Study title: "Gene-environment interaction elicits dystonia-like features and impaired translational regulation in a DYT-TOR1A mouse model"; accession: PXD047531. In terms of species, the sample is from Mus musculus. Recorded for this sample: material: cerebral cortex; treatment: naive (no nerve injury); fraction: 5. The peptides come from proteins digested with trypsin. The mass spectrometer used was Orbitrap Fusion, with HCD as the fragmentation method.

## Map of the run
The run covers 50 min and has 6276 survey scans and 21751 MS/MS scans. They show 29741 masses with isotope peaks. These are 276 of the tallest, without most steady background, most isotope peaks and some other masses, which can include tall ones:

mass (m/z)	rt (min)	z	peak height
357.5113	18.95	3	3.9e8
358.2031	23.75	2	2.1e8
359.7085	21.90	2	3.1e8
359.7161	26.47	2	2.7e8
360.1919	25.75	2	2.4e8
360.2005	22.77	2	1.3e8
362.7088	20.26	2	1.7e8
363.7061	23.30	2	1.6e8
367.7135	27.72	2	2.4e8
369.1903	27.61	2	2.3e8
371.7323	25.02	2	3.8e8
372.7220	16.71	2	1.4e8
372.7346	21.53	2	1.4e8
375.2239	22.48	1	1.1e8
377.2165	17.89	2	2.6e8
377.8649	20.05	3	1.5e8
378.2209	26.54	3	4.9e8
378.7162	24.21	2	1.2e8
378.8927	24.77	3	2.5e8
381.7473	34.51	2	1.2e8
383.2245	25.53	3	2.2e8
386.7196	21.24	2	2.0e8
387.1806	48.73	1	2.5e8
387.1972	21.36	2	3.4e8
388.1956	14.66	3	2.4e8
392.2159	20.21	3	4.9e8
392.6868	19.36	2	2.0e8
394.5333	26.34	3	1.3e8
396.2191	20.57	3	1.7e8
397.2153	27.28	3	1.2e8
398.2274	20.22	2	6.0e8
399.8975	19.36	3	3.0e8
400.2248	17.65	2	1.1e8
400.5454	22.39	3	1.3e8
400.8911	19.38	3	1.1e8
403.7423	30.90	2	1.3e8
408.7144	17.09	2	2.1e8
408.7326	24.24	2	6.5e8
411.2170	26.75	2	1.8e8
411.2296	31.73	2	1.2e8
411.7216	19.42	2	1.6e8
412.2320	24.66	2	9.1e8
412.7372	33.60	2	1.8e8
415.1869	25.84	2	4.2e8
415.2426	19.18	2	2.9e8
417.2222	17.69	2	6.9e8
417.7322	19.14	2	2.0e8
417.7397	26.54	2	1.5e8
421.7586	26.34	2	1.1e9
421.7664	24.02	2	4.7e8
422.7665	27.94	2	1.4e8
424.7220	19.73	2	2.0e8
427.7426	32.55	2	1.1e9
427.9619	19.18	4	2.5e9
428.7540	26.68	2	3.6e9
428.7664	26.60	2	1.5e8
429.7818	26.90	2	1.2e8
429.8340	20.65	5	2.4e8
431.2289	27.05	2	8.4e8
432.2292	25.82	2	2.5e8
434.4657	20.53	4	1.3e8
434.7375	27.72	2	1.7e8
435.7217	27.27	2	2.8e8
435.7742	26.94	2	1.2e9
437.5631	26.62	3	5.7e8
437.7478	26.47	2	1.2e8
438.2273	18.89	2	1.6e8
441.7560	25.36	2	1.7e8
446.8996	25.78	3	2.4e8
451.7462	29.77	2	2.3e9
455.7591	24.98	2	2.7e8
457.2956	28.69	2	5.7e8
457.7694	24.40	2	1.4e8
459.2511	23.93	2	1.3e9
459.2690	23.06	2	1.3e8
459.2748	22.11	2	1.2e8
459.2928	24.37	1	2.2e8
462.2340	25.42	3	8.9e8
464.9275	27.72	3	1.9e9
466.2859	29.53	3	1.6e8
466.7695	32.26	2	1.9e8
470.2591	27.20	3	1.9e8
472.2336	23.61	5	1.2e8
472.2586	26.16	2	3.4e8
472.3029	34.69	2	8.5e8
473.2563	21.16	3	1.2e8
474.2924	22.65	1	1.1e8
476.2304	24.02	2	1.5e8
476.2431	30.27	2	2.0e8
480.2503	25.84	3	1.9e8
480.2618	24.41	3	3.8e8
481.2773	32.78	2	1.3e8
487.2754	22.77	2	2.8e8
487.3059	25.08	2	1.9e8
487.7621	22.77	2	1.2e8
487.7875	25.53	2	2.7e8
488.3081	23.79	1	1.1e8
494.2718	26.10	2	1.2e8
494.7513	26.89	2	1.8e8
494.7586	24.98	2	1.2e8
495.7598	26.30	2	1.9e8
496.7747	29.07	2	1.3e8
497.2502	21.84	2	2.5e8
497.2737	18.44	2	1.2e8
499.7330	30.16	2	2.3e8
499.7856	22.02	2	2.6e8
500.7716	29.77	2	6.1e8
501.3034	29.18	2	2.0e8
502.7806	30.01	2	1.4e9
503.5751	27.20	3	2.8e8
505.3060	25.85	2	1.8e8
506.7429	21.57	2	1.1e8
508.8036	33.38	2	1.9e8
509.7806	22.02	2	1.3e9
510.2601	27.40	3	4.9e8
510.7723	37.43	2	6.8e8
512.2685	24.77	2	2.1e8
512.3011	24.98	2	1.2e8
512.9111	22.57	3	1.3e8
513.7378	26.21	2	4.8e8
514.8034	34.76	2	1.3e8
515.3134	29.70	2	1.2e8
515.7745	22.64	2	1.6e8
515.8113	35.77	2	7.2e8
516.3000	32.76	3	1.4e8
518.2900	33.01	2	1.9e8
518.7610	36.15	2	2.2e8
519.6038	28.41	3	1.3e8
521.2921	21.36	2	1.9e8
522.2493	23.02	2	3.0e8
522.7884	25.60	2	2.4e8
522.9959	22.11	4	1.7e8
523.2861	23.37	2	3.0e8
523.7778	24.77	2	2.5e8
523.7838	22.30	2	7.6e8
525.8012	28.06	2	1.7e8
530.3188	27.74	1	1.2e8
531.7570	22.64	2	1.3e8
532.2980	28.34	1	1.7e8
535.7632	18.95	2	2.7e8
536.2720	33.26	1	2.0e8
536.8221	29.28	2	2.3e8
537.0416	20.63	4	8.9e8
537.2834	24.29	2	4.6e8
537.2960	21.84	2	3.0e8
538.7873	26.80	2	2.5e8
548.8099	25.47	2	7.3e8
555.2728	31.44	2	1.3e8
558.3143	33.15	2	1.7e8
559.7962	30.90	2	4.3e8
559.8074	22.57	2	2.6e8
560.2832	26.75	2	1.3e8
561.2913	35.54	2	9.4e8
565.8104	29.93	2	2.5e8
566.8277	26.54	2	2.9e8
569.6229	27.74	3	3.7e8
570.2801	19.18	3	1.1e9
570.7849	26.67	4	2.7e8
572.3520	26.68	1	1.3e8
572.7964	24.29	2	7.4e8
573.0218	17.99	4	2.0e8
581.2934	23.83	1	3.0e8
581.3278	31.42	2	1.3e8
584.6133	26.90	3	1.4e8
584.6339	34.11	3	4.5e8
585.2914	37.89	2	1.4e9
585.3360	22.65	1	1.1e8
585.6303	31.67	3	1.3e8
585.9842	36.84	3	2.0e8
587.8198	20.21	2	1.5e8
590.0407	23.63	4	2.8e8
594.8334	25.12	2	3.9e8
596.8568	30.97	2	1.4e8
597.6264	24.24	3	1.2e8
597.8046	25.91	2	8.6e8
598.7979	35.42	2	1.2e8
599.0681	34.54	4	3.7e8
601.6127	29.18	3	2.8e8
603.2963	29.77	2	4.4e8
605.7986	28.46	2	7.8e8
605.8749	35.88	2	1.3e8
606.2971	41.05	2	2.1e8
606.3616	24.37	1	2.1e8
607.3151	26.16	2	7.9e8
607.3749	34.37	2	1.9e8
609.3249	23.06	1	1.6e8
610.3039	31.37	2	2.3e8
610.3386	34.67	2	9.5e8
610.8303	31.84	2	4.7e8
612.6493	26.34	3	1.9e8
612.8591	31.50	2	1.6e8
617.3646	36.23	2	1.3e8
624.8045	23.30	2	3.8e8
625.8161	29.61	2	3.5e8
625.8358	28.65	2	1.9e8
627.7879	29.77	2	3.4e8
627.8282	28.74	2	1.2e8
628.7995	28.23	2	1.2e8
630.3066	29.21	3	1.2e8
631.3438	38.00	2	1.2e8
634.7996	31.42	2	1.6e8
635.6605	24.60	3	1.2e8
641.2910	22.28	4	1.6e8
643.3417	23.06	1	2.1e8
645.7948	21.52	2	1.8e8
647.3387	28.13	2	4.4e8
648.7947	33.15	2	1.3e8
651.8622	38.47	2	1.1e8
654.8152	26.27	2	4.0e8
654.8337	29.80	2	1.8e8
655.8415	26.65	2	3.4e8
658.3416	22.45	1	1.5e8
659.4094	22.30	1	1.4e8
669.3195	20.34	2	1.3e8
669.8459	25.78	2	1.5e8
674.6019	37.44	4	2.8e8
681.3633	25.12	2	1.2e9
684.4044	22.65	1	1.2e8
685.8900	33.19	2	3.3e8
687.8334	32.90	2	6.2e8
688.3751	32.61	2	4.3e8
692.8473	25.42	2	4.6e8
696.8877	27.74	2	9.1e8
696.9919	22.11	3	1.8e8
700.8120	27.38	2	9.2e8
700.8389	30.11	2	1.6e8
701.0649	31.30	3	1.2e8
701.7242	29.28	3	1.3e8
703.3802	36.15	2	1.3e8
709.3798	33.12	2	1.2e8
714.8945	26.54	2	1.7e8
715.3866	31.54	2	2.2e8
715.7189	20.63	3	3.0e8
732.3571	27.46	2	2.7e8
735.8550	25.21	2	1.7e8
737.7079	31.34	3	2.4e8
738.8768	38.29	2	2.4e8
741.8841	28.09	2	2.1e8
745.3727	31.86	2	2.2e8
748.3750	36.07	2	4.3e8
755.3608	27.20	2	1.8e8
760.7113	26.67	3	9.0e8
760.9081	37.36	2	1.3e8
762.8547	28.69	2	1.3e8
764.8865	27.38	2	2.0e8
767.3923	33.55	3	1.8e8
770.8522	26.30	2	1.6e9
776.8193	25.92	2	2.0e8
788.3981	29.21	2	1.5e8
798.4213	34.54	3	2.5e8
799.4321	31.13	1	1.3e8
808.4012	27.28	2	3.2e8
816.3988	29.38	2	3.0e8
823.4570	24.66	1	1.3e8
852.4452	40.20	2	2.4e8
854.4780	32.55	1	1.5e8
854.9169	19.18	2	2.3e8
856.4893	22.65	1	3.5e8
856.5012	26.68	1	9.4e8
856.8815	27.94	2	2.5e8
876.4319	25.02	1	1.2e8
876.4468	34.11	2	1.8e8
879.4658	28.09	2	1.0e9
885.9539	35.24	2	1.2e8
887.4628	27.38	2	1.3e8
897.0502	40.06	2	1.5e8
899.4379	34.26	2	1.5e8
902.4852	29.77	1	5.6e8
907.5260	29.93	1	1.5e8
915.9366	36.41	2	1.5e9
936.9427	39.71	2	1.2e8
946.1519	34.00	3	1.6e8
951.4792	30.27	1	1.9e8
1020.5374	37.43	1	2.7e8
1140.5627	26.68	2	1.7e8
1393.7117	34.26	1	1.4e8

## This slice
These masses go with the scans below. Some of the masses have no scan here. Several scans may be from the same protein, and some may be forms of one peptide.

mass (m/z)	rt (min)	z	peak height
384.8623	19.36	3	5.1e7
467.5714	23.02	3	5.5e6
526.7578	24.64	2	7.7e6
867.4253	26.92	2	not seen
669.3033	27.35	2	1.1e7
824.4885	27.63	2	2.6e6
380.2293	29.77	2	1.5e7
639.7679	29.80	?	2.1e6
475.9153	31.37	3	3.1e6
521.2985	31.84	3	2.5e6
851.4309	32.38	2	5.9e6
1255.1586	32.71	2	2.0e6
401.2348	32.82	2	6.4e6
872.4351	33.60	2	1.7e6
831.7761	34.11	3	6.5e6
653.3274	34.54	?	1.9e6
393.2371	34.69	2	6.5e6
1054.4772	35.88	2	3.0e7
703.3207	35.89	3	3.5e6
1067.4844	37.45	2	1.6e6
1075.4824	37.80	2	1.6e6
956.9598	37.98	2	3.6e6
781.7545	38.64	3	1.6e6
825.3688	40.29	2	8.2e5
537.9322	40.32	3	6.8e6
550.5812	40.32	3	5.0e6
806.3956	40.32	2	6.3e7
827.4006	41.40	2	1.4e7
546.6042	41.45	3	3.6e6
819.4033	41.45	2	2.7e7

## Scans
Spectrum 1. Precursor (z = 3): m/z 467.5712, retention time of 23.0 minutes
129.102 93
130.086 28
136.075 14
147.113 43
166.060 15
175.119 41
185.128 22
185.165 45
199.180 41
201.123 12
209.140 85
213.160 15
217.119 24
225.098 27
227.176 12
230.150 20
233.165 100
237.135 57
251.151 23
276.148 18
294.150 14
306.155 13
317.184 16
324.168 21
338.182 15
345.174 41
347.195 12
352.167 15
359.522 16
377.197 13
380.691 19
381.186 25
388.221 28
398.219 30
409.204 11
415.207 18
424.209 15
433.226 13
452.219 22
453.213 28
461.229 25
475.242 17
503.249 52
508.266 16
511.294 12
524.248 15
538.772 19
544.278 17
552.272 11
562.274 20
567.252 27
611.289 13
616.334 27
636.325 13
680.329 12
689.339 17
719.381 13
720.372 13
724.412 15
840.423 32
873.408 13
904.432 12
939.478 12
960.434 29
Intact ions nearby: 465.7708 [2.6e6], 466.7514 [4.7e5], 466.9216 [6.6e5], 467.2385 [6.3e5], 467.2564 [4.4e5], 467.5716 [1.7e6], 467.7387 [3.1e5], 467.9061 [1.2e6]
What each peak is:
129.10  y1-H2O
130.09  y1-NH3
147.11  y1
230.15  y2-CH4SO
233.17  a2
294.15  y2
306.16  internal-HVS-H2O
317.18  y3-CH4SO
324.17  internal-HVS
338.18  internal-SHL
377.20  y7-CH4SO²⁺
381.19  y3
388.22  y4-CH4SO
398.22  b3
409.20  y7²⁺
452.22  y4
453.21  internal-SHLN[Deamidated]
461.23  internal-HVSH
475.24  b8²⁺
503.25  y5-CH4SO
562.27  y10-NH3²⁺
567.25  y5
616.33  y6-CH4SO
680.33  y6
840.42  y8-CH4SO
904.43  y8
Potential peptides:
- FIHVSHLN[Deamidated]ASM[Oxidation]K (confidence 99%)
Protein: NADH dehydrogenase [ubiquinone] 1 alpha subcomplex subunit 9, mitochondrial (Ndufa9, Q9DC69)

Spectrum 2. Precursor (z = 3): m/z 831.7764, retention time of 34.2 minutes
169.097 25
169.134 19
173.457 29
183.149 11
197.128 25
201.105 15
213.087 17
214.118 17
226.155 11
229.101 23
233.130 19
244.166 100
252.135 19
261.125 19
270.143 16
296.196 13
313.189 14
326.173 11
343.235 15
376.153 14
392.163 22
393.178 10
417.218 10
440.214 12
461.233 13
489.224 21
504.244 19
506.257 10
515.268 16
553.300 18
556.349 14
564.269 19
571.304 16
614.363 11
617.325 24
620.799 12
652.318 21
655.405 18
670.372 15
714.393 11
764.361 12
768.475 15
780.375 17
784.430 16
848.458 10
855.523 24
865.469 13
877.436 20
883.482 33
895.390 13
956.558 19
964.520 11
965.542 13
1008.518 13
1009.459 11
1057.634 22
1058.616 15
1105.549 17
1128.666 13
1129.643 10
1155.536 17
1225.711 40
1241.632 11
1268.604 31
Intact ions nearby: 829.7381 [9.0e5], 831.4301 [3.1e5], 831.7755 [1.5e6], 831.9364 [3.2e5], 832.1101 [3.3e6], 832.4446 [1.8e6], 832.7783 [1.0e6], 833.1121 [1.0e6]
What each peak is:
183.15  a2
226.16  y2-H2O
244.17  y2
296.20  internal-VVP
313.19  internal-VNV
326.17  b3
343.24  y3
376.15  internal-PDY
392.16  internal-YPM
504.24  internal-PDYK
556.35  y5
617.33  b5
655.41  y6
714.39  b6
764.36  internal-PDYKPY
855.52  y8
877.44  b7
1057.63  y10
1105.55  b9
1128.67  y11
1225.71  y12
1268.60  b10
Potential peptides:
- LPDYKPYPMYPATTSLVNVVPK (confidence 99%)
Protein: Cyclin-dependent kinase 5 (Cdk5, P49615)

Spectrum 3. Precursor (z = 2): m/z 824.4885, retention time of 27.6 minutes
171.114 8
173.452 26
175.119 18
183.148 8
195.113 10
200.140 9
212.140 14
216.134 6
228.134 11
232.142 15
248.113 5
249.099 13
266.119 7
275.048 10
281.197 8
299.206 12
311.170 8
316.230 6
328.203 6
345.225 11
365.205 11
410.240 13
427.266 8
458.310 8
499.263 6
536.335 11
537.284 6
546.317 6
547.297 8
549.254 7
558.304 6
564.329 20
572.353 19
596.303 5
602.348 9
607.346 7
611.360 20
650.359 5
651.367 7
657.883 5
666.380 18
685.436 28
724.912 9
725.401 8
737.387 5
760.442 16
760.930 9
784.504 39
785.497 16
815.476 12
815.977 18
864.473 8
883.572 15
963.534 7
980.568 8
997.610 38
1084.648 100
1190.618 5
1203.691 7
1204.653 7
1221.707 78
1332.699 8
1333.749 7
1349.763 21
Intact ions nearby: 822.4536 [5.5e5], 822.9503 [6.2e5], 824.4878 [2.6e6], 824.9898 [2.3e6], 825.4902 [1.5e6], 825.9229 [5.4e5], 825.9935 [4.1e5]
What each peak is:
171.11  internal-AV
175.12  y1
200.14  b2
228.13  internal-VQ
232.14  y2
281.20  b3-H2O
299.21  b3
328.20  y3-NH3
345.23  y3
410.24  b4-NH3
427.27  b4
458.31  y4
536.34  a5
546.32  b5-H2O
547.30  b5-NH3
564.33  b5
572.35  y5
602.35  y11-H2O²⁺
611.36  y11²⁺
651.37  b6
666.38  y12-H2O²⁺
685.44  y6
724.91  y13²⁺
760.44  y14²⁺
784.50  y7
815.48  precursor-H2O²⁺
815.98  precursor-NH3²⁺
864.47  b8
883.57  y8
963.53  b9
997.61  y9
1084.65  y10
1203.69  y11-H2O
1221.71  y11
1349.76  y12
Potential peptides:
- KAVQHSNVVINLIGR (confidence 99%)
Protein: NADH dehydrogenase [ubiquinone] 1 alpha subcomplex subunit 9, mitochondrial (Ndufa9, Q9DC69)

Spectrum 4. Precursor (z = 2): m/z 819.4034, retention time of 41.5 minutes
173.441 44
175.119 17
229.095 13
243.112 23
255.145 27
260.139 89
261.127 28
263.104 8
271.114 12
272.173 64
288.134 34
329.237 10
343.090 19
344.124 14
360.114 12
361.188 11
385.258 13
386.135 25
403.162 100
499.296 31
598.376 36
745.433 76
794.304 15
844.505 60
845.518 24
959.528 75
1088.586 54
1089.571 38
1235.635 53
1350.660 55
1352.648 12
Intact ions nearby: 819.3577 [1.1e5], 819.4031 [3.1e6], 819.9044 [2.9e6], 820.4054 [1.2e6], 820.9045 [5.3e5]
What each peak is:
175.12  y1
255.15  y2-NH3
260.14  a2
263.10  internal-FD
272.17  y2
288.13  b2
361.19  internal-FVN
385.26  y3
386.14  b3-NH3
403.16  b3
499.30  y4
598.38  y5
745.43  y6
794.30  b6
844.51  y7
959.53  y8
1088.59  y9
1235.64  y10
1350.66  y11
Potential peptides:
- [Delta:H(2)C(2)]-NFDFEDVFVNIPR (confidence 75%)
Protein: NADH dehydrogenase [ubiquinone] 1 alpha subcomplex subunit 9, mitochondrial (Ndufa9, Q9DC69), if the peptide is right

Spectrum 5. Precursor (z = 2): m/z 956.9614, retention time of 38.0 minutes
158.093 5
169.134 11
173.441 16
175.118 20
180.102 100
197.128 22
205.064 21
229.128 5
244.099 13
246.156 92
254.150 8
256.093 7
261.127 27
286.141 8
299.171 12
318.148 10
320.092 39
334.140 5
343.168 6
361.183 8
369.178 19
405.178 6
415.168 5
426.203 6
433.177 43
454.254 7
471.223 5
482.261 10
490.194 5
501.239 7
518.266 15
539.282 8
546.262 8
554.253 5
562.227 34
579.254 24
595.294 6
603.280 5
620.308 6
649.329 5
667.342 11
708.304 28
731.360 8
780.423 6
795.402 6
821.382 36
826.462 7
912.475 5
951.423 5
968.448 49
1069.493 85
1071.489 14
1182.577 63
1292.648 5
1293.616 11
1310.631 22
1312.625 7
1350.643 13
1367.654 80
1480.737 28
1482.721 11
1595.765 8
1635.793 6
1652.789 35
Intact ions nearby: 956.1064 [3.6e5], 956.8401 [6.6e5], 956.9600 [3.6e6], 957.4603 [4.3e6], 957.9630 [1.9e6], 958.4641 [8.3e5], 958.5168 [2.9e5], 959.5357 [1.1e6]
What each peak is:
158.09  y1-NH3
175.12  y1
197.13  b2-CH4SO
205.06  internal-M[Oxidation]G
229.13  y2-NH3
246.16  y2
254.15  b3-CH4SO
261.13  b2
286.14  internal-GDL
299.17  internal-LGQ
318.15  b3
320.09  internal-M[Oxidation]GD
343.17  y3-H2O
361.18  y3
369.18  b4-CH4SO
405.18  a4
415.17  b4-H2O
433.18  b4
482.26  b5-CH4SO
518.27  a5
539.28  b6-CH4SO
546.26  b5
562.23  y4-NH3
579.25  y4
603.28  b6
667.34  b7-CH4SO
708.30  y5
780.42  b8-CH4SO
821.38  y6
951.42  y7-NH3
968.45  y7
1069.49  y8
1182.58  y9
1293.62  y10-NH3
1310.63  y10
1350.64  y11-NH3
1367.65  y11
1480.74  y12
1595.77  y13
1652.79  y14
Potential peptides:
- LM[Oxidation]GDLGQLTFLEW[Dioxidation]DAR (confidence 90%)
Protein: NADH dehydrogenase [ubiquinone] 1 alpha subcomplex subunit 9, mitochondrial (Ndufa9, Q9DC69)

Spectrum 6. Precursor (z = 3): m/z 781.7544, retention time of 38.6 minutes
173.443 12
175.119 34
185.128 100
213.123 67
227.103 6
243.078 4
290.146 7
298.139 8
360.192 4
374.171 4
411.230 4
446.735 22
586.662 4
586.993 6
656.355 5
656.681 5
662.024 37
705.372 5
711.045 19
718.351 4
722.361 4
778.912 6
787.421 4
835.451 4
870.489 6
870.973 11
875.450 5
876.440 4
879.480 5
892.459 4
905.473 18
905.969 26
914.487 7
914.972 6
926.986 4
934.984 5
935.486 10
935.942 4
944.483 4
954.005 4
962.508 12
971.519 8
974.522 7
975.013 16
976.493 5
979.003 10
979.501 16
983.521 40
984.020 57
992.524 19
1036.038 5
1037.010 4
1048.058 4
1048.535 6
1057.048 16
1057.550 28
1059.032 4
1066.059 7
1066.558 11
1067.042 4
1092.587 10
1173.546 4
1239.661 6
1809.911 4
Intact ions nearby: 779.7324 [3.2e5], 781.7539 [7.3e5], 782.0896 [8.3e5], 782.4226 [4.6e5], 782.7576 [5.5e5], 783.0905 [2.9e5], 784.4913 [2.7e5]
What each peak is:
175.12  y1
185.13  a2
213.12  b2
227.10  internal-PE
290.15  y2
298.14  internal-PEA
360.19  b3
374.17  internal-FPE
446.74  y7²⁺
662.02  y17³⁺
711.05  y18³⁺
722.36  y12-NH3²⁺
778.91  y13-NH3²⁺
787.42  y13²⁺
835.45  y14-NH3²⁺
870.49  y15-H2O²⁺
870.97  y15-NH3²⁺
875.45  y7-NH3
879.48  y15²⁺
892.46  y7
934.98  y16-H2O²⁺
935.49  y16-NH3²⁺
983.52  y17-H2O²⁺
984.02  y17-NH3²⁺
992.52  y17²⁺
1057.05  y18-H2O²⁺
1057.55  y18-NH3²⁺
1066.06  y18²⁺
1066.56  y18²⁺+i
1173.55  y10-H2O
Potential peptides:
- [Delta:H(2)C(2)]-SVFPEAIIIRPSDIFGREDR (confidence 35%)
Protein: NADH dehydrogenase [ubiquinone] 1 alpha subcomplex subunit 9, mitochondrial (Ndufa9, Q9DC69), if the peptide is right

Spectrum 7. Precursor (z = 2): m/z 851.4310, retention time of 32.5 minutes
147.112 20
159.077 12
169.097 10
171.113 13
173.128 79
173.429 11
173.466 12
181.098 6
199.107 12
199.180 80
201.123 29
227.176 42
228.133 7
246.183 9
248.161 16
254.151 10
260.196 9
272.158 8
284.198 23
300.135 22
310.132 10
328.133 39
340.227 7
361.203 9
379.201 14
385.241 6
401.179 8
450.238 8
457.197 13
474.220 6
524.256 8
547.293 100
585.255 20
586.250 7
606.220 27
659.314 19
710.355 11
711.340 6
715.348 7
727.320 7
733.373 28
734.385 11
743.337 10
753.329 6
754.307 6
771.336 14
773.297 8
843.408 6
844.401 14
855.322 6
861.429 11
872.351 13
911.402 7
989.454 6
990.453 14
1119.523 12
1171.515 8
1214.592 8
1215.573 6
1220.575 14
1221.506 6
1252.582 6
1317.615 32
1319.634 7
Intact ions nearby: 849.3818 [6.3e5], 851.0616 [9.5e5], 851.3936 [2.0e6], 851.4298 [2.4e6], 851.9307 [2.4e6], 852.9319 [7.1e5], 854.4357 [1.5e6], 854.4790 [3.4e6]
What each peak is:
147.11  y1
159.08  internal-GT
169.10  internal-PA
171.11  internal-LG
181.10  internal-TP-H2O
199.11  internal-TP
199.18  a2
227.18  b2
248.16  y2
284.20  b3
300.14  internal-PAM
379.20  y3
385.24  b4
450.24  y4
457.20  internal-PTEE
547.29  y5
585.26  internal-PTEEQ
659.31  y11²⁺
715.35  y6-H2O
733.37  y6
771.34  internal-PTEEQW
843.41  y7-H2O
844.40  y7-NH3
861.43  y7
1119.52  y9
1220.58  y10
1317.62  y11
Potential peptides:
- LLGTPTEEQWPAMTK (confidence 99%)
Protein: Cyclin-dependent kinase 5 (Cdk5, P49615)

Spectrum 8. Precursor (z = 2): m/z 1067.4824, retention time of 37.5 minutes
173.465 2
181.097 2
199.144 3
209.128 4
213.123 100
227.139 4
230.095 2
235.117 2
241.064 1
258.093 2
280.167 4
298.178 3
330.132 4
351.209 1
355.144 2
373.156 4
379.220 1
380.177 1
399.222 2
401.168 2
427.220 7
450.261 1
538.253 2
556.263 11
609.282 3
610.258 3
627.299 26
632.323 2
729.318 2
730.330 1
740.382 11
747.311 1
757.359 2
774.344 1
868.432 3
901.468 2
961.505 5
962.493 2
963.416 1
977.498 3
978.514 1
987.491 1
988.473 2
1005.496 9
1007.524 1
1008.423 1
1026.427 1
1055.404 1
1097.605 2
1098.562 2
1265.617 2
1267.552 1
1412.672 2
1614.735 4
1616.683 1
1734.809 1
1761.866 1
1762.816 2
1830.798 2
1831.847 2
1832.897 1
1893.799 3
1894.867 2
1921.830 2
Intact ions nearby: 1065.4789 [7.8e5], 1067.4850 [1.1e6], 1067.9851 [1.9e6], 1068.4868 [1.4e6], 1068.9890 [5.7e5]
What each peak is:
199.14  a2
209.13  b2-H2O
213.12  y2
227.14  b2
235.12  internal-HP
280.17  b3-H2O
298.18  b3
330.13  internal-AEE
355.14  y3-H2O
373.16  y3
399.22  a4
401.17  internal-AEEA
427.22  b4
538.25  b5-H2O
556.26  b5
609.28  b6-H2O
627.30  b6
740.38  b7
868.43  b8
987.49  b9-H2O
988.47  b9-NH3
1005.50  b9
1265.62  b11
1412.67  b12
1614.74  b14
1921.83  b16
Potential peptides:
- [Delta:H(2)C(2)]-ISAEEALQHPYFSDFC[Carbamidomethyl]PP (confidence 80%)
Protein: Cyclin-dependent kinase 5 (Cdk5, P49615), if the peptide is right

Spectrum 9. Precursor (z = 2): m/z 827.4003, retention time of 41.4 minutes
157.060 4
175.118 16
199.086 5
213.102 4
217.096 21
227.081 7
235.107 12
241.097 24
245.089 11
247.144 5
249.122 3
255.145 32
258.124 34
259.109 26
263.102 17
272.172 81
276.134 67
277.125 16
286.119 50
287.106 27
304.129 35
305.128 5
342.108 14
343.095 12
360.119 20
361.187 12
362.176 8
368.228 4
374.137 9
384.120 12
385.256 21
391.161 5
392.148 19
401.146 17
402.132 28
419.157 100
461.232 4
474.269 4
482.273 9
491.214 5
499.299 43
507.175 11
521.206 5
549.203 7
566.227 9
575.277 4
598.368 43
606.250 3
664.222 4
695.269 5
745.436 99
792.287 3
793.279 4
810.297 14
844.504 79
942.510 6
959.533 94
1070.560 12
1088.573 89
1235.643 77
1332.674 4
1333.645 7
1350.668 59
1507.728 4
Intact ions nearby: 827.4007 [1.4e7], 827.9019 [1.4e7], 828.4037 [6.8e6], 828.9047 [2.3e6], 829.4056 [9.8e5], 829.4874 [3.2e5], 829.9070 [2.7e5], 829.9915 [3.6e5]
What each peak is:
157.06  b1
175.12  y1
235.11  internal-FD-CO
247.14  internal-VF
255.15  y2-NH3
263.10  internal-FD
272.17  y2
276.13  a2
286.12  b2-H2O
287.11  b2-NH3
304.13  b2
361.19  internal-FVN
368.23  y3-NH3
374.14  internal-DFE-H2O
385.26  y3
391.16  a3
392.15  internal-DFE
401.15  b3-H2O
402.13  b3-NH3
419.16  b3
474.27  internal-FVNI
482.27  y4-NH3
491.21  internal-FEDV
499.30  y4
507.18  internal-DFED
549.20  b4-NH3
566.23  b4
598.37  y5
695.27  b5
745.44  y6
792.29  b6-H2O
810.30  b6
844.50  y7
942.51  y8-NH3
959.53  y8
1070.56  y9-H2O
1088.57  y9
1235.64  y10
1333.65  y11-NH3
1350.67  y11
Potential peptides:
- [Acetyl]-NFDFEDVFVNIPR (confidence 45%)
Protein: NADH dehydrogenase [ubiquinone] 1 alpha subcomplex subunit 9, mitochondrial (Ndufa9, Q9DC69), if the peptide is right

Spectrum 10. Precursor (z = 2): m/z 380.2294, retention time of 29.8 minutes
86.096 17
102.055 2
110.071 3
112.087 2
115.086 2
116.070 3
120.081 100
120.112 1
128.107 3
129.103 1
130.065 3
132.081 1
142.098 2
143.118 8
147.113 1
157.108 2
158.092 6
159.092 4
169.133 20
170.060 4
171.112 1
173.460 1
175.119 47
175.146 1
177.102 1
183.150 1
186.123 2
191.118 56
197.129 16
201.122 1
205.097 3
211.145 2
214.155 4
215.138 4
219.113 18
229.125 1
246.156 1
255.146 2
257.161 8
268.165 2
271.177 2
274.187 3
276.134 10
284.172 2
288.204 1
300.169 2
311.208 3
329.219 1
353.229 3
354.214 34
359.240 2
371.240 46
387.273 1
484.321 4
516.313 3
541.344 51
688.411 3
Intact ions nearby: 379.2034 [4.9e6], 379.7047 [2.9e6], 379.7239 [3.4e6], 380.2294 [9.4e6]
What each peak is:
86.10  imm. L/I
112.09  imm. R-NH3
120.08  imm. F
143.12  internal-GI-CO
157.11  y1-H2O
158.09  y1-NH3
169.13  internal-PV-CO
171.11  internal-GI
175.12  y1
177.10  internal-FG-CO
183.15  internal-IP-CO
191.12  a2
197.13  internal-PV
205.10  internal-FG
211.15  internal-IP
219.11  b2
257.16  y2-NH3
268.17  internal-GIP
271.18  y5²⁺
274.19  y2
276.13  b3
353.23  y3-H2O
354.21  y3-NH3
371.24  y3
484.32  y4
541.34  y5
688.41  y6
Potential peptides:
- AFGIPVR (confidence 99%)
Protein: Cyclin-dependent kinase 5 (Cdk5, P49615)

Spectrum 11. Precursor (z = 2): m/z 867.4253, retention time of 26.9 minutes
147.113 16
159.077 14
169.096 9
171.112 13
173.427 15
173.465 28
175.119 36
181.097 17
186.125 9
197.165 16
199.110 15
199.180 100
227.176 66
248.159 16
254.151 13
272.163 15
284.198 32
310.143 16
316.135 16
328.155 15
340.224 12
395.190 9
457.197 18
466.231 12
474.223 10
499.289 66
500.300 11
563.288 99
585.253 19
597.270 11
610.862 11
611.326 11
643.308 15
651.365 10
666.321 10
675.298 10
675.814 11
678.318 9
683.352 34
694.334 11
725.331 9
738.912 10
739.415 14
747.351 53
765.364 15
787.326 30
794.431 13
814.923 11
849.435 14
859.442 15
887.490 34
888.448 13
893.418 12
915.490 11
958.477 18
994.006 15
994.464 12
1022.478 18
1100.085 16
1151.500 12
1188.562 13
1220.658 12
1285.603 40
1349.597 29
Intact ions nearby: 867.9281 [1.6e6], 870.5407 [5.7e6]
Relative to scan 7, this peptide measures about 31.99 Da heavier. The peaks in common include that scan's b2, b3, y1 and y2. Shifted by that mass, divided by the ion's charge: that scan's y6 to 765.36, y7 to 893.42, y9 to 1151.50, y11 to 1349.60, y11²⁺ to 675.30.
What each peak is:
147.11  y1
199.18  a2
227.18  b2
248.16  y2
254.15  internal-LGT-H2O
272.16  internal-LGT
284.20  b3
316.14  internal-PAM[Oxidation]
395.19  y3
466.23  y4
499.29  y5-CH4SO
563.29  y5
585.25  internal-PTEEQ
643.31  y11-CH4SO²⁺
675.30  y11²⁺
747.35  y6-H2O
765.36  y6
787.33  internal-PTEEQW[Oxidation]
893.42  y7
1022.48  y8
1151.50  y9
1285.60  y11-CH4SO
1349.60  y11
Potential peptides:
- LLGTPTEEQW[Oxidation]PAM[Oxidation]TK (confidence 90%)
Protein: Cyclin-dependent kinase 5 (Cdk5, P49615)

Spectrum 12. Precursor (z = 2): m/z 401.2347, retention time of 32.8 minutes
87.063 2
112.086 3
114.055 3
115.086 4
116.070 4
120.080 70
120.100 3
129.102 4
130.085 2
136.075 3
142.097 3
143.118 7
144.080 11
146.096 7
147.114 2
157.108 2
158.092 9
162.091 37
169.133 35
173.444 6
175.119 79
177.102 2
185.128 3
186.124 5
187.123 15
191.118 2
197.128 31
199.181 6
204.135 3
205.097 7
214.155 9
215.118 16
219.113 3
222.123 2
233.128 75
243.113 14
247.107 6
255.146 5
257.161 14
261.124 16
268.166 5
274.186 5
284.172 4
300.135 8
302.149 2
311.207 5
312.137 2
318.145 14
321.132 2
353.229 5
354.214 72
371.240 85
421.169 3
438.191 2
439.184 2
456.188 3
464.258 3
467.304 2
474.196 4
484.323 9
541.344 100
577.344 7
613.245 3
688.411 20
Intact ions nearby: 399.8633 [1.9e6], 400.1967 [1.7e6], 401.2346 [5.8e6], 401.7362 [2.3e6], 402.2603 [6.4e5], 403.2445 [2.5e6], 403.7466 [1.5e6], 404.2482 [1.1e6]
Relative to scan 10, the neutral mass is about 42.01 Da heavier. The peaks in common include scan 10's y1, y2, y3, y4, y5 and y6. Shifted by that mass: that scan's b2 to 261.12, b3 to 318.15.
What each peak is:
112.09  imm. R-NH3
114.06  b1
120.08  imm. F
157.11  y1-H2O
158.09  y1-NH3
169.13  internal-PV-CO
175.12  y1
177.10  internal-FG-CO
197.13  internal-PV
205.10  internal-FG
233.13  a2
243.11  b2-H2O
257.16  y2-NH3
261.12  b2
268.17  internal-GIP
274.19  y2
300.14  b3-H2O
318.15  b3
353.23  y3-H2O
354.21  y3-NH3
371.24  y3
484.32  y4
541.34  y5
688.41  y6
Potential peptides:
- [Acetyl]-AFGIPVR (confidence 90%)
Protein: Cyclin-dependent kinase 5 (Cdk5, P49615)

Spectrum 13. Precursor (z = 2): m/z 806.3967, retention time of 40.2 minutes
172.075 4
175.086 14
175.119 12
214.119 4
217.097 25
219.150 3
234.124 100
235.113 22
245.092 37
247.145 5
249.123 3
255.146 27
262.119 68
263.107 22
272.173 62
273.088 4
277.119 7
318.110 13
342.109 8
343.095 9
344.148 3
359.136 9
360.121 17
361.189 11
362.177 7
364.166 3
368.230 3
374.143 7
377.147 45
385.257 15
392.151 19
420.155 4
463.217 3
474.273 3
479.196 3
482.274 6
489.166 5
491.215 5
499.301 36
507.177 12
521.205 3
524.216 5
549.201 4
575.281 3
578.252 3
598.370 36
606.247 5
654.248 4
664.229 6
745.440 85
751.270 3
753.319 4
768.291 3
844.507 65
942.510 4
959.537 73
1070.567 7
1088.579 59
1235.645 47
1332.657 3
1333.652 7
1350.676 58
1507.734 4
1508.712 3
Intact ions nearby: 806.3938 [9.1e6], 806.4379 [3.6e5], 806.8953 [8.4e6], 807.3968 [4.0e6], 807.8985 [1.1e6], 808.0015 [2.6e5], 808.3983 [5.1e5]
What each peak is:
175.12  y1
214.12  internal-VN
219.15  internal-VF-CO
234.12  a2
245.09  b2-NH3
247.15  internal-VF
249.12  internal-FE-CO
255.15  y2-NH3
262.12  b2
272.17  y2
277.12  internal-FE
344.15  internal-EDV
359.14  b3-H2O
360.12  b3-NH3
361.19  internal-FVN
368.23  y3-NH3
377.15  b3
385.26  y3
474.27  internal-FVNI
482.27  y4-NH3
491.22  internal-FEDV
499.30  y4
507.18  internal-DFED
524.22  b4
598.37  y5
745.44  y6
768.29  b6
844.51  y7
942.51  y8-NH3
959.54  y8
1070.57  y9-H2O
1088.58  y9
1235.65  y10
1332.66  y11-H2O
1333.65  y11-NH3
1350.68  y11
Potential peptides:
- NFDFEDVFVNIPR (confidence 99%)
Protein: NADH dehydrogenase [ubiquinone] 1 alpha subcomplex subunit 9, mitochondrial (Ndufa9, Q9DC69)

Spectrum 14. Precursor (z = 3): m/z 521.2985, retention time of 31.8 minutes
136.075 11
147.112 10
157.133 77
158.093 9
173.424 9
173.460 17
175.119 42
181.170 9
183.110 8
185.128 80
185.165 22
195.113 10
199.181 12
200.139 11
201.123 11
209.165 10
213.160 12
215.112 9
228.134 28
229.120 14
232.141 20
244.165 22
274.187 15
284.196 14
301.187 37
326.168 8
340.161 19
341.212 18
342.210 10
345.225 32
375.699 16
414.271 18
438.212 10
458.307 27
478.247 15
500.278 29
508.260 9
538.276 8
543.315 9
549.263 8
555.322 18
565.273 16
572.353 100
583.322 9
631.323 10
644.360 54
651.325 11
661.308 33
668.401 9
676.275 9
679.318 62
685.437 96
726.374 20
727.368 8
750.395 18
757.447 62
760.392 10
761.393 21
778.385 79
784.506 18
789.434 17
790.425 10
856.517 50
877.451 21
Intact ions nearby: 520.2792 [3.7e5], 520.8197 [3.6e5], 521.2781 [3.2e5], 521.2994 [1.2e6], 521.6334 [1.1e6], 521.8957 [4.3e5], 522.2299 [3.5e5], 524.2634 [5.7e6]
Compared with scan 3, the neutral mass is about 86.09 Da lighter. The peaks in common include that scan's y1, y2, y3, y4, y5, y6 and y7. Moved by the same mass: scan 3's b5 to 478.25 (b4 here), b6 to 565.27 (b5 here), b8 to 778.39 (b7 here), b9 to 877.45 (b8 here).
What each peak is:
158.09  y1-NH3
175.12  y1
185.13  a2
185.17  internal-VI-CO
195.11  b2-H2O
200.14  internal-VQ-CO
213.16  internal-VI
215.11  y2-NH3
228.13  internal-VQ
232.14  y2
284.20  internal-LIG
340.16  b6²⁺
345.23  y3
438.21  internal-HSNV
458.31  y4
478.25  b4
555.32  y5-NH3
565.27  b5
572.35  y5
651.33  a6
661.31  b6-H2O
679.32  b6
685.44  y6
750.40  a7
778.39  b7
784.51  y7
877.45  b8
Potential peptides:
- [Acetyl]-AVQHSNVVINLIGR (confidence 85%)
Protein: NADH dehydrogenase [ubiquinone] 1 alpha subcomplex subunit 9, mitochondrial (Ndufa9, Q9DC69)

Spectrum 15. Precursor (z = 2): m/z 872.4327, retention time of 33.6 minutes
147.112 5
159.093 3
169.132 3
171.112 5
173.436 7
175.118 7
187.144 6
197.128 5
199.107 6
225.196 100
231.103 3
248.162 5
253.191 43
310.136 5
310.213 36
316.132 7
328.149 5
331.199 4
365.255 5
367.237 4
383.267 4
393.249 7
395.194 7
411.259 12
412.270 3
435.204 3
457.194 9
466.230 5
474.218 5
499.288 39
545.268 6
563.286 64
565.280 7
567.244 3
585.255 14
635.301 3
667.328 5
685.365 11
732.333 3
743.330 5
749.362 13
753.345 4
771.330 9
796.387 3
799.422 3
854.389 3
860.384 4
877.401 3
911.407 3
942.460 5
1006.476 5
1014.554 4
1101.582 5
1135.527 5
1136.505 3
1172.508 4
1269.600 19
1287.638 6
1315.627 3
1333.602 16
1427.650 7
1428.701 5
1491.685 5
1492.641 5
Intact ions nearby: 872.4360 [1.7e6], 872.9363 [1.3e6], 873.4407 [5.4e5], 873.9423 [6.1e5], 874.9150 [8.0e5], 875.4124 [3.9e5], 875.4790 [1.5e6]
Compared with scan 11, the neutral mass is about 10.01 Da heavier. Shared peaks include that scan's y1, y2, y3, y4 and y5.
What each peak is:
147.11  y1
159.09  imm. W
171.11  internal-LG
199.11  internal-TP
225.20  a2
248.16  y2
253.19  b2
310.21  b3
316.13  internal-PAM[Oxidation]
328.15  internal-PTE
331.20  y3-CH4SO
383.27  a4
393.25  b4-H2O
395.19  y3
411.26  b4
457.19  internal-PTEE
466.23  y4
499.29  y5-CH4SO
545.27  y5-H2O
563.29  y5
585.26  internal-PTEEQ
685.37  y6-CH4SO
732.33  y6-NH3
749.36  y6
771.33  internal-PTEEQW
860.38  y7-NH3
1006.48  y8
1135.53  y9
1333.60  y11
1491.69  y13
Potential peptides:
- [Delta:H(2)C(2)]-LLGTPTEEQWPAM[Oxidation]TK (confidence 90%)
Protein: Cyclin-dependent kinase 5 (Cdk5, P49615)

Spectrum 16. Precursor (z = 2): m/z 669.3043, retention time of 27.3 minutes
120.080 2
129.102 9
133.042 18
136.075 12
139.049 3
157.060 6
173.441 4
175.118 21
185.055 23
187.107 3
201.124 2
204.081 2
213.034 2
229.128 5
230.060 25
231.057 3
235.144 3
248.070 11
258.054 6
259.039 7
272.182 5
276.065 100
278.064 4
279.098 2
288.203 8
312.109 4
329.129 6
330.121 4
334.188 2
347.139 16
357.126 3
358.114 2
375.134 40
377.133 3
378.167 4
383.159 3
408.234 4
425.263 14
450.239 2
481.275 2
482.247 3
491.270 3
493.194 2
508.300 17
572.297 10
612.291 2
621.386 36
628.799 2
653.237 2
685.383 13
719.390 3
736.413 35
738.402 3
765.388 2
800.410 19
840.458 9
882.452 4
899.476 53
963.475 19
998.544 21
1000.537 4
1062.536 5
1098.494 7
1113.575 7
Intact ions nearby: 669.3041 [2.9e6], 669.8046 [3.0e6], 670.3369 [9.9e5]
What each peak is:
133.04  a1
136.08  imm. Y
175.12  y1
248.07  a2
258.05  b2-H2O
276.07  b2
279.10  internal-YD
288.20  y2
347.14  a3
357.13  b3-H2O
375.13  b3
378.17  internal-DVY
408.23  y3-NH3
425.26  y3
450.24  y7-CH4SO²⁺
482.25  y7²⁺
493.19  internal-DVYD
508.30  y4-CH4SO
572.30  y4
621.39  y5-CH4SO
685.38  y5
736.41  y6-CH4SO
800.41  y6
899.48  y7-CH4SO
963.48  y7
998.54  y8-CH4SO
1062.54  y8
1113.58  y9-CH4SO
Potential peptides:
- C[Carbamidomethyl]DVYDIM[Oxidation]HLR (confidence 99%)
Protein: NADH dehydrogenase [ubiquinone] 1 alpha subcomplex subunit 9, mitochondrial (Ndufa9, Q9DC69)

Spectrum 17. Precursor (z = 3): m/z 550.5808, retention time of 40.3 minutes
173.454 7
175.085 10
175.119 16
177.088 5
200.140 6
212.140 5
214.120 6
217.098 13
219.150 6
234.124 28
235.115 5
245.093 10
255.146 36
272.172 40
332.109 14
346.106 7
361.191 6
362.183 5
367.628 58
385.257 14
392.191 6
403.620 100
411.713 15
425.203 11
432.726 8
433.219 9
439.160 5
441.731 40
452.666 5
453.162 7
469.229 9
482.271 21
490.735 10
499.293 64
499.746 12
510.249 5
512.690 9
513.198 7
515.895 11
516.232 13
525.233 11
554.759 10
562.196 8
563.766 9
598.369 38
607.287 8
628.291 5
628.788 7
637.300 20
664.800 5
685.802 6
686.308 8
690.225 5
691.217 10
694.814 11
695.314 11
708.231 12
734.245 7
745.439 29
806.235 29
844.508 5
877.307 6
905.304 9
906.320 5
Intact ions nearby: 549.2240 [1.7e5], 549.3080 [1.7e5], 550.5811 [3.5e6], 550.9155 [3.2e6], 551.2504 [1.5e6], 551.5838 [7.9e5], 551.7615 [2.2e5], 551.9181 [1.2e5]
Relative to scan 13, this peptide measures about 37.94 Da heavier. Recurring here: that scan's y1, y2, y3, y5, y6 and y7. Shifted by that mass: scan 13's b6 to 806.24.
What each peak is:
175.12  y1
214.12  internal-VN
234.12  a2
245.09  b2-NH3
255.15  y2-NH3
272.17  y2
361.19  internal-FVN
385.26  y3
425.20  y10³⁺
482.27  y4-NH3
554.76  y9-H2O²⁺
563.77  y9²⁺
598.37  y5
628.29  y10-H2O²⁺
628.79  y10-NH3²⁺
637.30  y10²⁺
685.80  y11-H2O²⁺
686.31  y11-H2O²⁺+i
694.81  y11²⁺
695.31  y11²⁺+i
745.44  y6
806.24  b6
844.51  y7
877.31  a7
905.30  b7
Potential peptides:
- NFDFEDVFVNIPR with a calcium ion in place of two protons (+37.947 Da) (unlocalised) (confidence 90%)
Protein: NADH dehydrogenase [ubiquinone] 1 alpha subcomplex subunit 9, mitochondrial (Ndufa9, Q9DC69)

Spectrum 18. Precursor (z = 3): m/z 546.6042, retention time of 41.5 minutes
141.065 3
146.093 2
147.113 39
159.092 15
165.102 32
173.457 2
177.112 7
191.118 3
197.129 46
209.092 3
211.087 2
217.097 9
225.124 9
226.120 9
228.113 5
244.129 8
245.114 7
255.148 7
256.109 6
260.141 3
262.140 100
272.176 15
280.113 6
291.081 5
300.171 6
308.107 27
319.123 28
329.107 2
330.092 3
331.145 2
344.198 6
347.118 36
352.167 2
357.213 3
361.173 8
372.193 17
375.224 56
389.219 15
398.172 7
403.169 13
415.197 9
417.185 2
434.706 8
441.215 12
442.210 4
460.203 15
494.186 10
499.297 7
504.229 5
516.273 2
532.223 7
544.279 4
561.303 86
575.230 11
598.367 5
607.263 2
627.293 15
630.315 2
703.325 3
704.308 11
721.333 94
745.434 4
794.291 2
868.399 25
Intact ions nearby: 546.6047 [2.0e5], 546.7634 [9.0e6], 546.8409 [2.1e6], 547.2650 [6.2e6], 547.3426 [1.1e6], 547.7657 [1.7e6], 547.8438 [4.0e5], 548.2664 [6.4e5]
What each peak is:
141.07  b1
255.15  y2-NH3
260.14  a2
272.18  y2
499.30  y4
532.22  b4-H2O
598.37  y5
745.43  y6
794.29  b6
Potential peptides:
- [Delta:H(2)C(2)]-NFDFEDVFVNIPR (confidence 35%)
Protein: NADH dehydrogenase [ubiquinone] 1 alpha subcomplex subunit 9, mitochondrial (Ndufa9, Q9DC69), if the peptide is right

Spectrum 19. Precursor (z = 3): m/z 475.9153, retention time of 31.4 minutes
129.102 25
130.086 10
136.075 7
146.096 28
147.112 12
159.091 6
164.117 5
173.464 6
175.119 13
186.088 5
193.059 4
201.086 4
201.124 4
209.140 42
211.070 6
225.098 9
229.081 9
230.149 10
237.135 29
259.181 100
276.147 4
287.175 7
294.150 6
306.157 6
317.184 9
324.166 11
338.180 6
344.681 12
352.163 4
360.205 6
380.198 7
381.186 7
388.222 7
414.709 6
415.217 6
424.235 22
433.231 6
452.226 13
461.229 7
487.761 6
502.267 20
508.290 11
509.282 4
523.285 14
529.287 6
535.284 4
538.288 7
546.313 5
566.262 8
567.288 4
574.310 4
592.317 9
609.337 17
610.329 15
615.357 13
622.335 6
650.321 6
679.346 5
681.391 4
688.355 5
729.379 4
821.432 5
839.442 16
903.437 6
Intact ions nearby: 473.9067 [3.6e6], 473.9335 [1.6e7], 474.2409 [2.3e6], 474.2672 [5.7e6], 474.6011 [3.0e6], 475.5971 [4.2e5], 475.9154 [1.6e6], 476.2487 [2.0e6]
Against scan 1, the neutral mass is about 25.03 Da heavier. Recurring here: scan 1's y1, y2, y3 and y4. Moved by the same mass, divided by the ion's charge: scan 1's b8²⁺ to 487.76.
What each peak is:
129.10  y1-H2O
130.09  y1-NH3
146.10  a1
147.11  y1
230.15  y2-CH4SO
259.18  a2
287.18  b2
294.15  y2
306.16  internal-HVS-H2O
317.18  y3-CH4SO
324.17  internal-HVS
381.19  y3
388.22  y4-CH4SO
424.24  b3
452.23  y4
461.23  internal-HVSH
487.76  b8²⁺
502.27  y5-CH4SO
523.29  b9²⁺
566.26  y5
592.32  b5-H2O
610.33  b5
679.35  y6
729.38  b6-H2O
839.44  y8-CH4SO
903.44  y8
Potential peptides:
- [Delta:H(2)C(2)]-FIHVSHLNASM[Oxidation]K (confidence 80%)
Protein: NADH dehydrogenase [ubiquinone] 1 alpha subcomplex subunit 9, mitochondrial (Ndufa9, Q9DC69), if the peptide is right

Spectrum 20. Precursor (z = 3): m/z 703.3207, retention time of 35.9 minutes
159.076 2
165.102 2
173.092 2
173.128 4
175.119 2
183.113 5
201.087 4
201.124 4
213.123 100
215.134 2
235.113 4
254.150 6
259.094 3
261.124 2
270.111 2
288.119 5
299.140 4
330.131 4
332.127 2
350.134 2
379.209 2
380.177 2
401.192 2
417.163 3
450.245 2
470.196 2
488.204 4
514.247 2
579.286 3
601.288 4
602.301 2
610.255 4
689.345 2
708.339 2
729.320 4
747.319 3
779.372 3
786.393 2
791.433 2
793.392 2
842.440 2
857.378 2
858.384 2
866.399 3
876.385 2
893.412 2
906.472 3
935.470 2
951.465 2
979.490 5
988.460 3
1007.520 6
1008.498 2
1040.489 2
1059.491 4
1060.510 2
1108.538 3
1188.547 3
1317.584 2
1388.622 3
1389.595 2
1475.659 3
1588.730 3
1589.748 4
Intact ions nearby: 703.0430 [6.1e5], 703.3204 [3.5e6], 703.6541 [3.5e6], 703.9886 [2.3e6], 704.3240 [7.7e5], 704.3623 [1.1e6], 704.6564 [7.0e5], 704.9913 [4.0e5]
What each peak is:
159.08  internal-SA
173.09  internal-AE-CO
173.13  a2
183.11  b2-H2O
201.09  internal-AE
201.12  b2
213.12  y2
254.15  b3-H2O
259.09  internal-EE
261.12  internal-PY
270.11  internal-SAE-H2O
288.12  internal-SAE
330.13  internal-AEE
332.13  internal-FSD-H2O
350.13  internal-FSD
379.21  internal-LQH
417.16  internal-SAEE
450.25  internal-ALQH
601.29  b6
610.26  internal-PYFSD
842.44  b8
979.49  b9
1059.49  b10-NH3
1588.73  b14
Potential peptides:
- ISAEEALQHPYFSDFC[Carbamidomethyl]PP (confidence 90%)
Protein: Cyclin-dependent kinase 5 (Cdk5, P49615)

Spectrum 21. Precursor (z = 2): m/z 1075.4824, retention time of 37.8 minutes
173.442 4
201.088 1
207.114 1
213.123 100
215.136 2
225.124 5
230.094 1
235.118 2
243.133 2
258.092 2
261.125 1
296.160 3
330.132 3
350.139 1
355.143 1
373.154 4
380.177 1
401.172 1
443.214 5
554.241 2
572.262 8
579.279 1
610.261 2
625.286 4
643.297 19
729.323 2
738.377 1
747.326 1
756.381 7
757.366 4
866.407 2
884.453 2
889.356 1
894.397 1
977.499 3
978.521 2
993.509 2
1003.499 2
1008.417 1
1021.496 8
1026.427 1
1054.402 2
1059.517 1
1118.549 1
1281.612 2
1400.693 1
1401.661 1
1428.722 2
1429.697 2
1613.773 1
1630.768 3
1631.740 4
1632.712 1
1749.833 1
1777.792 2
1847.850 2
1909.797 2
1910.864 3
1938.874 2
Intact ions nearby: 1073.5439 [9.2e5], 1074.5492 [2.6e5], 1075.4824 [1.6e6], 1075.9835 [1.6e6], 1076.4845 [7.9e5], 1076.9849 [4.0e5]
Compared with scan 20, the neutral mass is about 42.01 Da heavier. The peaks in common include that scan's y2. Moved by the same mass: scan 20's b2 to 243.13, b6 to 643.30, b8 to 884.45, b9 to 1021.50, b14 to 1630.77.
What each peak is:
201.09  internal-AE
213.12  y2
215.14  a2
225.12  b2-H2O
230.09  internal-C[Carbamidomethyl]P-CO
235.12  internal-HP
243.13  b2
258.09  internal-C[Carbamidomethyl]P
261.13  internal-PY
296.16  b3-H2O
330.13  internal-AEE
355.14  y3-H2O
373.15  y3
443.21  b4
554.24  b5-H2O
572.26  b5
625.29  b6-H2O
643.30  b6
738.38  b7-H2O
756.38  b7
884.45  b8
1003.50  b9-H2O
1021.50  b9
1118.55  b10
1281.61  b11
1630.77  b14
1777.79  b15
Potential peptides:
- [Acetyl]-ISAEEALQHPYFSDFC[Carbamidomethyl]PP (confidence 85%)
Protein: Cyclin-dependent kinase 5 (Cdk5, P49615)

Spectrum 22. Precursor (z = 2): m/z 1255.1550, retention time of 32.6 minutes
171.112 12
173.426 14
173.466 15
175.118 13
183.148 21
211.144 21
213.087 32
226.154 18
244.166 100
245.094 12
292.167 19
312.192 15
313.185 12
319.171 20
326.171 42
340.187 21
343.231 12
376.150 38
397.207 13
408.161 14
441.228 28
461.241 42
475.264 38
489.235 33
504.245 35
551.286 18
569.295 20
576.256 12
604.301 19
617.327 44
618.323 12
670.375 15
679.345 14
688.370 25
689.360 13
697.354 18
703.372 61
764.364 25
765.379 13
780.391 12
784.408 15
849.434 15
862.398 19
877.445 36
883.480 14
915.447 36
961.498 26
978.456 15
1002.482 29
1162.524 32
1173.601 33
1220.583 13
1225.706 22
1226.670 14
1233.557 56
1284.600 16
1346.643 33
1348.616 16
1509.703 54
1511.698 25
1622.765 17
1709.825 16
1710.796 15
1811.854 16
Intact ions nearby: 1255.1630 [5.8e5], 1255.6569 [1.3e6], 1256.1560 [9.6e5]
Relative to scan 2, this peptide measures about 15.99 Da heavier. The peaks in common include scan 2's b3, b5, b7, y2, y3 and y12. Shifted by that mass: scan 2's b10 to 1284.60.
What each peak is:
183.15  a2
211.14  b2
226.15  y2-H2O
244.17  y2
313.19  internal-VNV
326.17  b3
343.23  y3
376.15  internal-PDY
408.16  internal-YPM[Oxidation]
461.24  a4
489.24  b4
504.25  internal-PDYK
617.33  b5
697.35  b6-NH3
764.36  internal-PDYKPY
862.40  b15-H2O²⁺
877.45  b7
1173.60  b21-NH3²⁺
1225.71  y12
1284.60  b10
Potential peptides:
- LPDYKPYPM[Oxidation]YPATTSLVNVVPK (confidence 90%)
Protein: Cyclin-dependent kinase 5 (Cdk5, P49615)

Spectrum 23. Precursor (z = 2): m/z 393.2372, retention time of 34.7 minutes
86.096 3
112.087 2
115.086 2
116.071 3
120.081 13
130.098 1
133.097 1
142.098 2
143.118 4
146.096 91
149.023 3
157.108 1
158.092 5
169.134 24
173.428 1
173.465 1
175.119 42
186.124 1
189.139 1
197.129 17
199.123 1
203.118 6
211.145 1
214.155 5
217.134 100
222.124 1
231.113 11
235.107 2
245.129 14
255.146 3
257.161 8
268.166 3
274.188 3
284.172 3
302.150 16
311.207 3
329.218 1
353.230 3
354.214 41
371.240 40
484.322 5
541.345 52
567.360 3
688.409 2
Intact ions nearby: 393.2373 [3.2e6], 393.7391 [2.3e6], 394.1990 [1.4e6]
Relative to scan 10, this peptide measures about 26.02 Da heavier. Recurring here: that scan's y1, y2, y3, y4, y5 and y6. Shifted by that mass: that scan's b2 to 245.13, b3 to 302.15.
What each peak is:
86.10  imm. L/I
112.09  imm. R-NH3
120.08  imm. F
157.11  y1-H2O
158.09  y1-NH3
169.13  internal-PV-CO
175.12  y1
197.13  internal-PV
211.15  internal-IP
217.13  a2
245.13  b2
257.16  y2-NH3
268.17  internal-GIP
274.19  y2
302.15  b3
353.23  y3-H2O
354.21  y3-NH3
371.24  y3
484.32  y4
541.35  y5
688.41  y6
Potential peptides:
- [Delta:H(2)C(2)]-AFGIPVR (confidence 90%)
Protein: Cyclin-dependent kinase 5 (Cdk5, P49615)

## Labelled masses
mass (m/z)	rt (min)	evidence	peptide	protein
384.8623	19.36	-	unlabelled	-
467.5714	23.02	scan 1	FIHVSHLN[Deamidated]ASM[Oxidation]K	Ndufa9
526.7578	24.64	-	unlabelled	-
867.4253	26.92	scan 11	LLGTPTEEQW[Oxidation]PAM[Oxidation]TK	Cdk5
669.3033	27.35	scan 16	C[Carbamidomethyl]DVYDIM[Oxidation]HLR	Ndufa9
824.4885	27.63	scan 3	KAVQHSNVVINLIGR	Ndufa9
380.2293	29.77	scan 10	AFGIPVR	Cdk5
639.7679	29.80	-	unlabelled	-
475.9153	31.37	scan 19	[Delta:H(2)C(2)]-FIHVSHLNASM[Oxidation]K (uncertain)	Ndufa9, if the peptide is right
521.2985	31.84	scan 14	[Acetyl]-AVQHSNVVINLIGR	Ndufa9
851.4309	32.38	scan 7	LLGTPTEEQWPAMTK	Cdk5
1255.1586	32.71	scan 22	LPDYKPYPM[Oxidation]YPATTSLVNVVPK	Cdk5
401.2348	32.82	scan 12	[Acetyl]-AFGIPVR	Cdk5
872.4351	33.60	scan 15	[Delta:H(2)C(2)]-LLGTPTEEQWPAM[Oxidation]TK	Cdk5
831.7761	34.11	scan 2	LPDYKPYPMYPATTSLVNVVPK	Cdk5
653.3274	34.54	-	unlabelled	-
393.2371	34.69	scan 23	[Delta:H(2)C(2)]-AFGIPVR	Cdk5
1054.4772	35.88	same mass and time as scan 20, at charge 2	ISAEEALQHPYFSDFC[Carbamidomethyl]PP	Cdk5
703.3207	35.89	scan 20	ISAEEALQHPYFSDFC[Carbamidomethyl]PP	Cdk5
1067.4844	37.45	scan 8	[Delta:H(2)C(2)]-ISAEEALQHPYFSDFC[Carbamidomethyl]PP (uncertain)	Cdk5, if the peptide is right
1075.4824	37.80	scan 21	[Acetyl]-ISAEEALQHPYFSDFC[Carbamidomethyl]PP	Cdk5
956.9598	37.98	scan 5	LM[Oxidation]GDLGQLTFLEW[Dioxidation]DAR	Ndufa9
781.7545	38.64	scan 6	[Delta:H(2)C(2)]-SVFPEAIIIRPSDIFGREDR (only a guess)	Ndufa9, if the peptide is right
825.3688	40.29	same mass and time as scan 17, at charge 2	NFDFEDVFVNIPR + a calcium ion in place of two protons (+37.947 Da) (site open)	Ndufa9
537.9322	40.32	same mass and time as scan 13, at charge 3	NFDFEDVFVNIPR	Ndufa9
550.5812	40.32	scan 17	NFDFEDVFVNIPR and a calcium ion in place of two protons (+37.947 Da), position not fixed by the fragments	Ndufa9
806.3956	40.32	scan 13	NFDFEDVFVNIPR	Ndufa9
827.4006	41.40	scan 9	[Acetyl]-NFDFEDVFVNIPR (only a guess)	Ndufa9, if the peptide is right
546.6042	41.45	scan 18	[Delta:H(2)C(2)]-NFDFEDVFVNIPR (only a guess)	Ndufa9, if the peptide is right
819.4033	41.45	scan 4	[Delta:H(2)C(2)]-NFDFEDVFVNIPR (uncertain)	Ndufa9, if the peptide is right

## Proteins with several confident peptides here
- Scans 1, 3, 5, 13, 14, 16 and 17: 6 peptides of NADH dehydrogenase [ubiquinone] 1 alpha subcomplex subunit 9, mitochondrial (Ndufa9, Q9DC69). These scans cover residues 86-111, 118-132, 138-150 and 164-175 of its 377 residues. Scans 4, 6, 9, 18 and 19 may belong here too.
- Scans 2, 7, 10, 11, 12, 15, 20, 21, 22 and 23: 4 peptides of Cyclin-dependent kinase 5 (Cdk5, P49615). These scans cover residues 150-156, 218-254 and 275-292 of its 292 residues. Scan 8 may belong here too.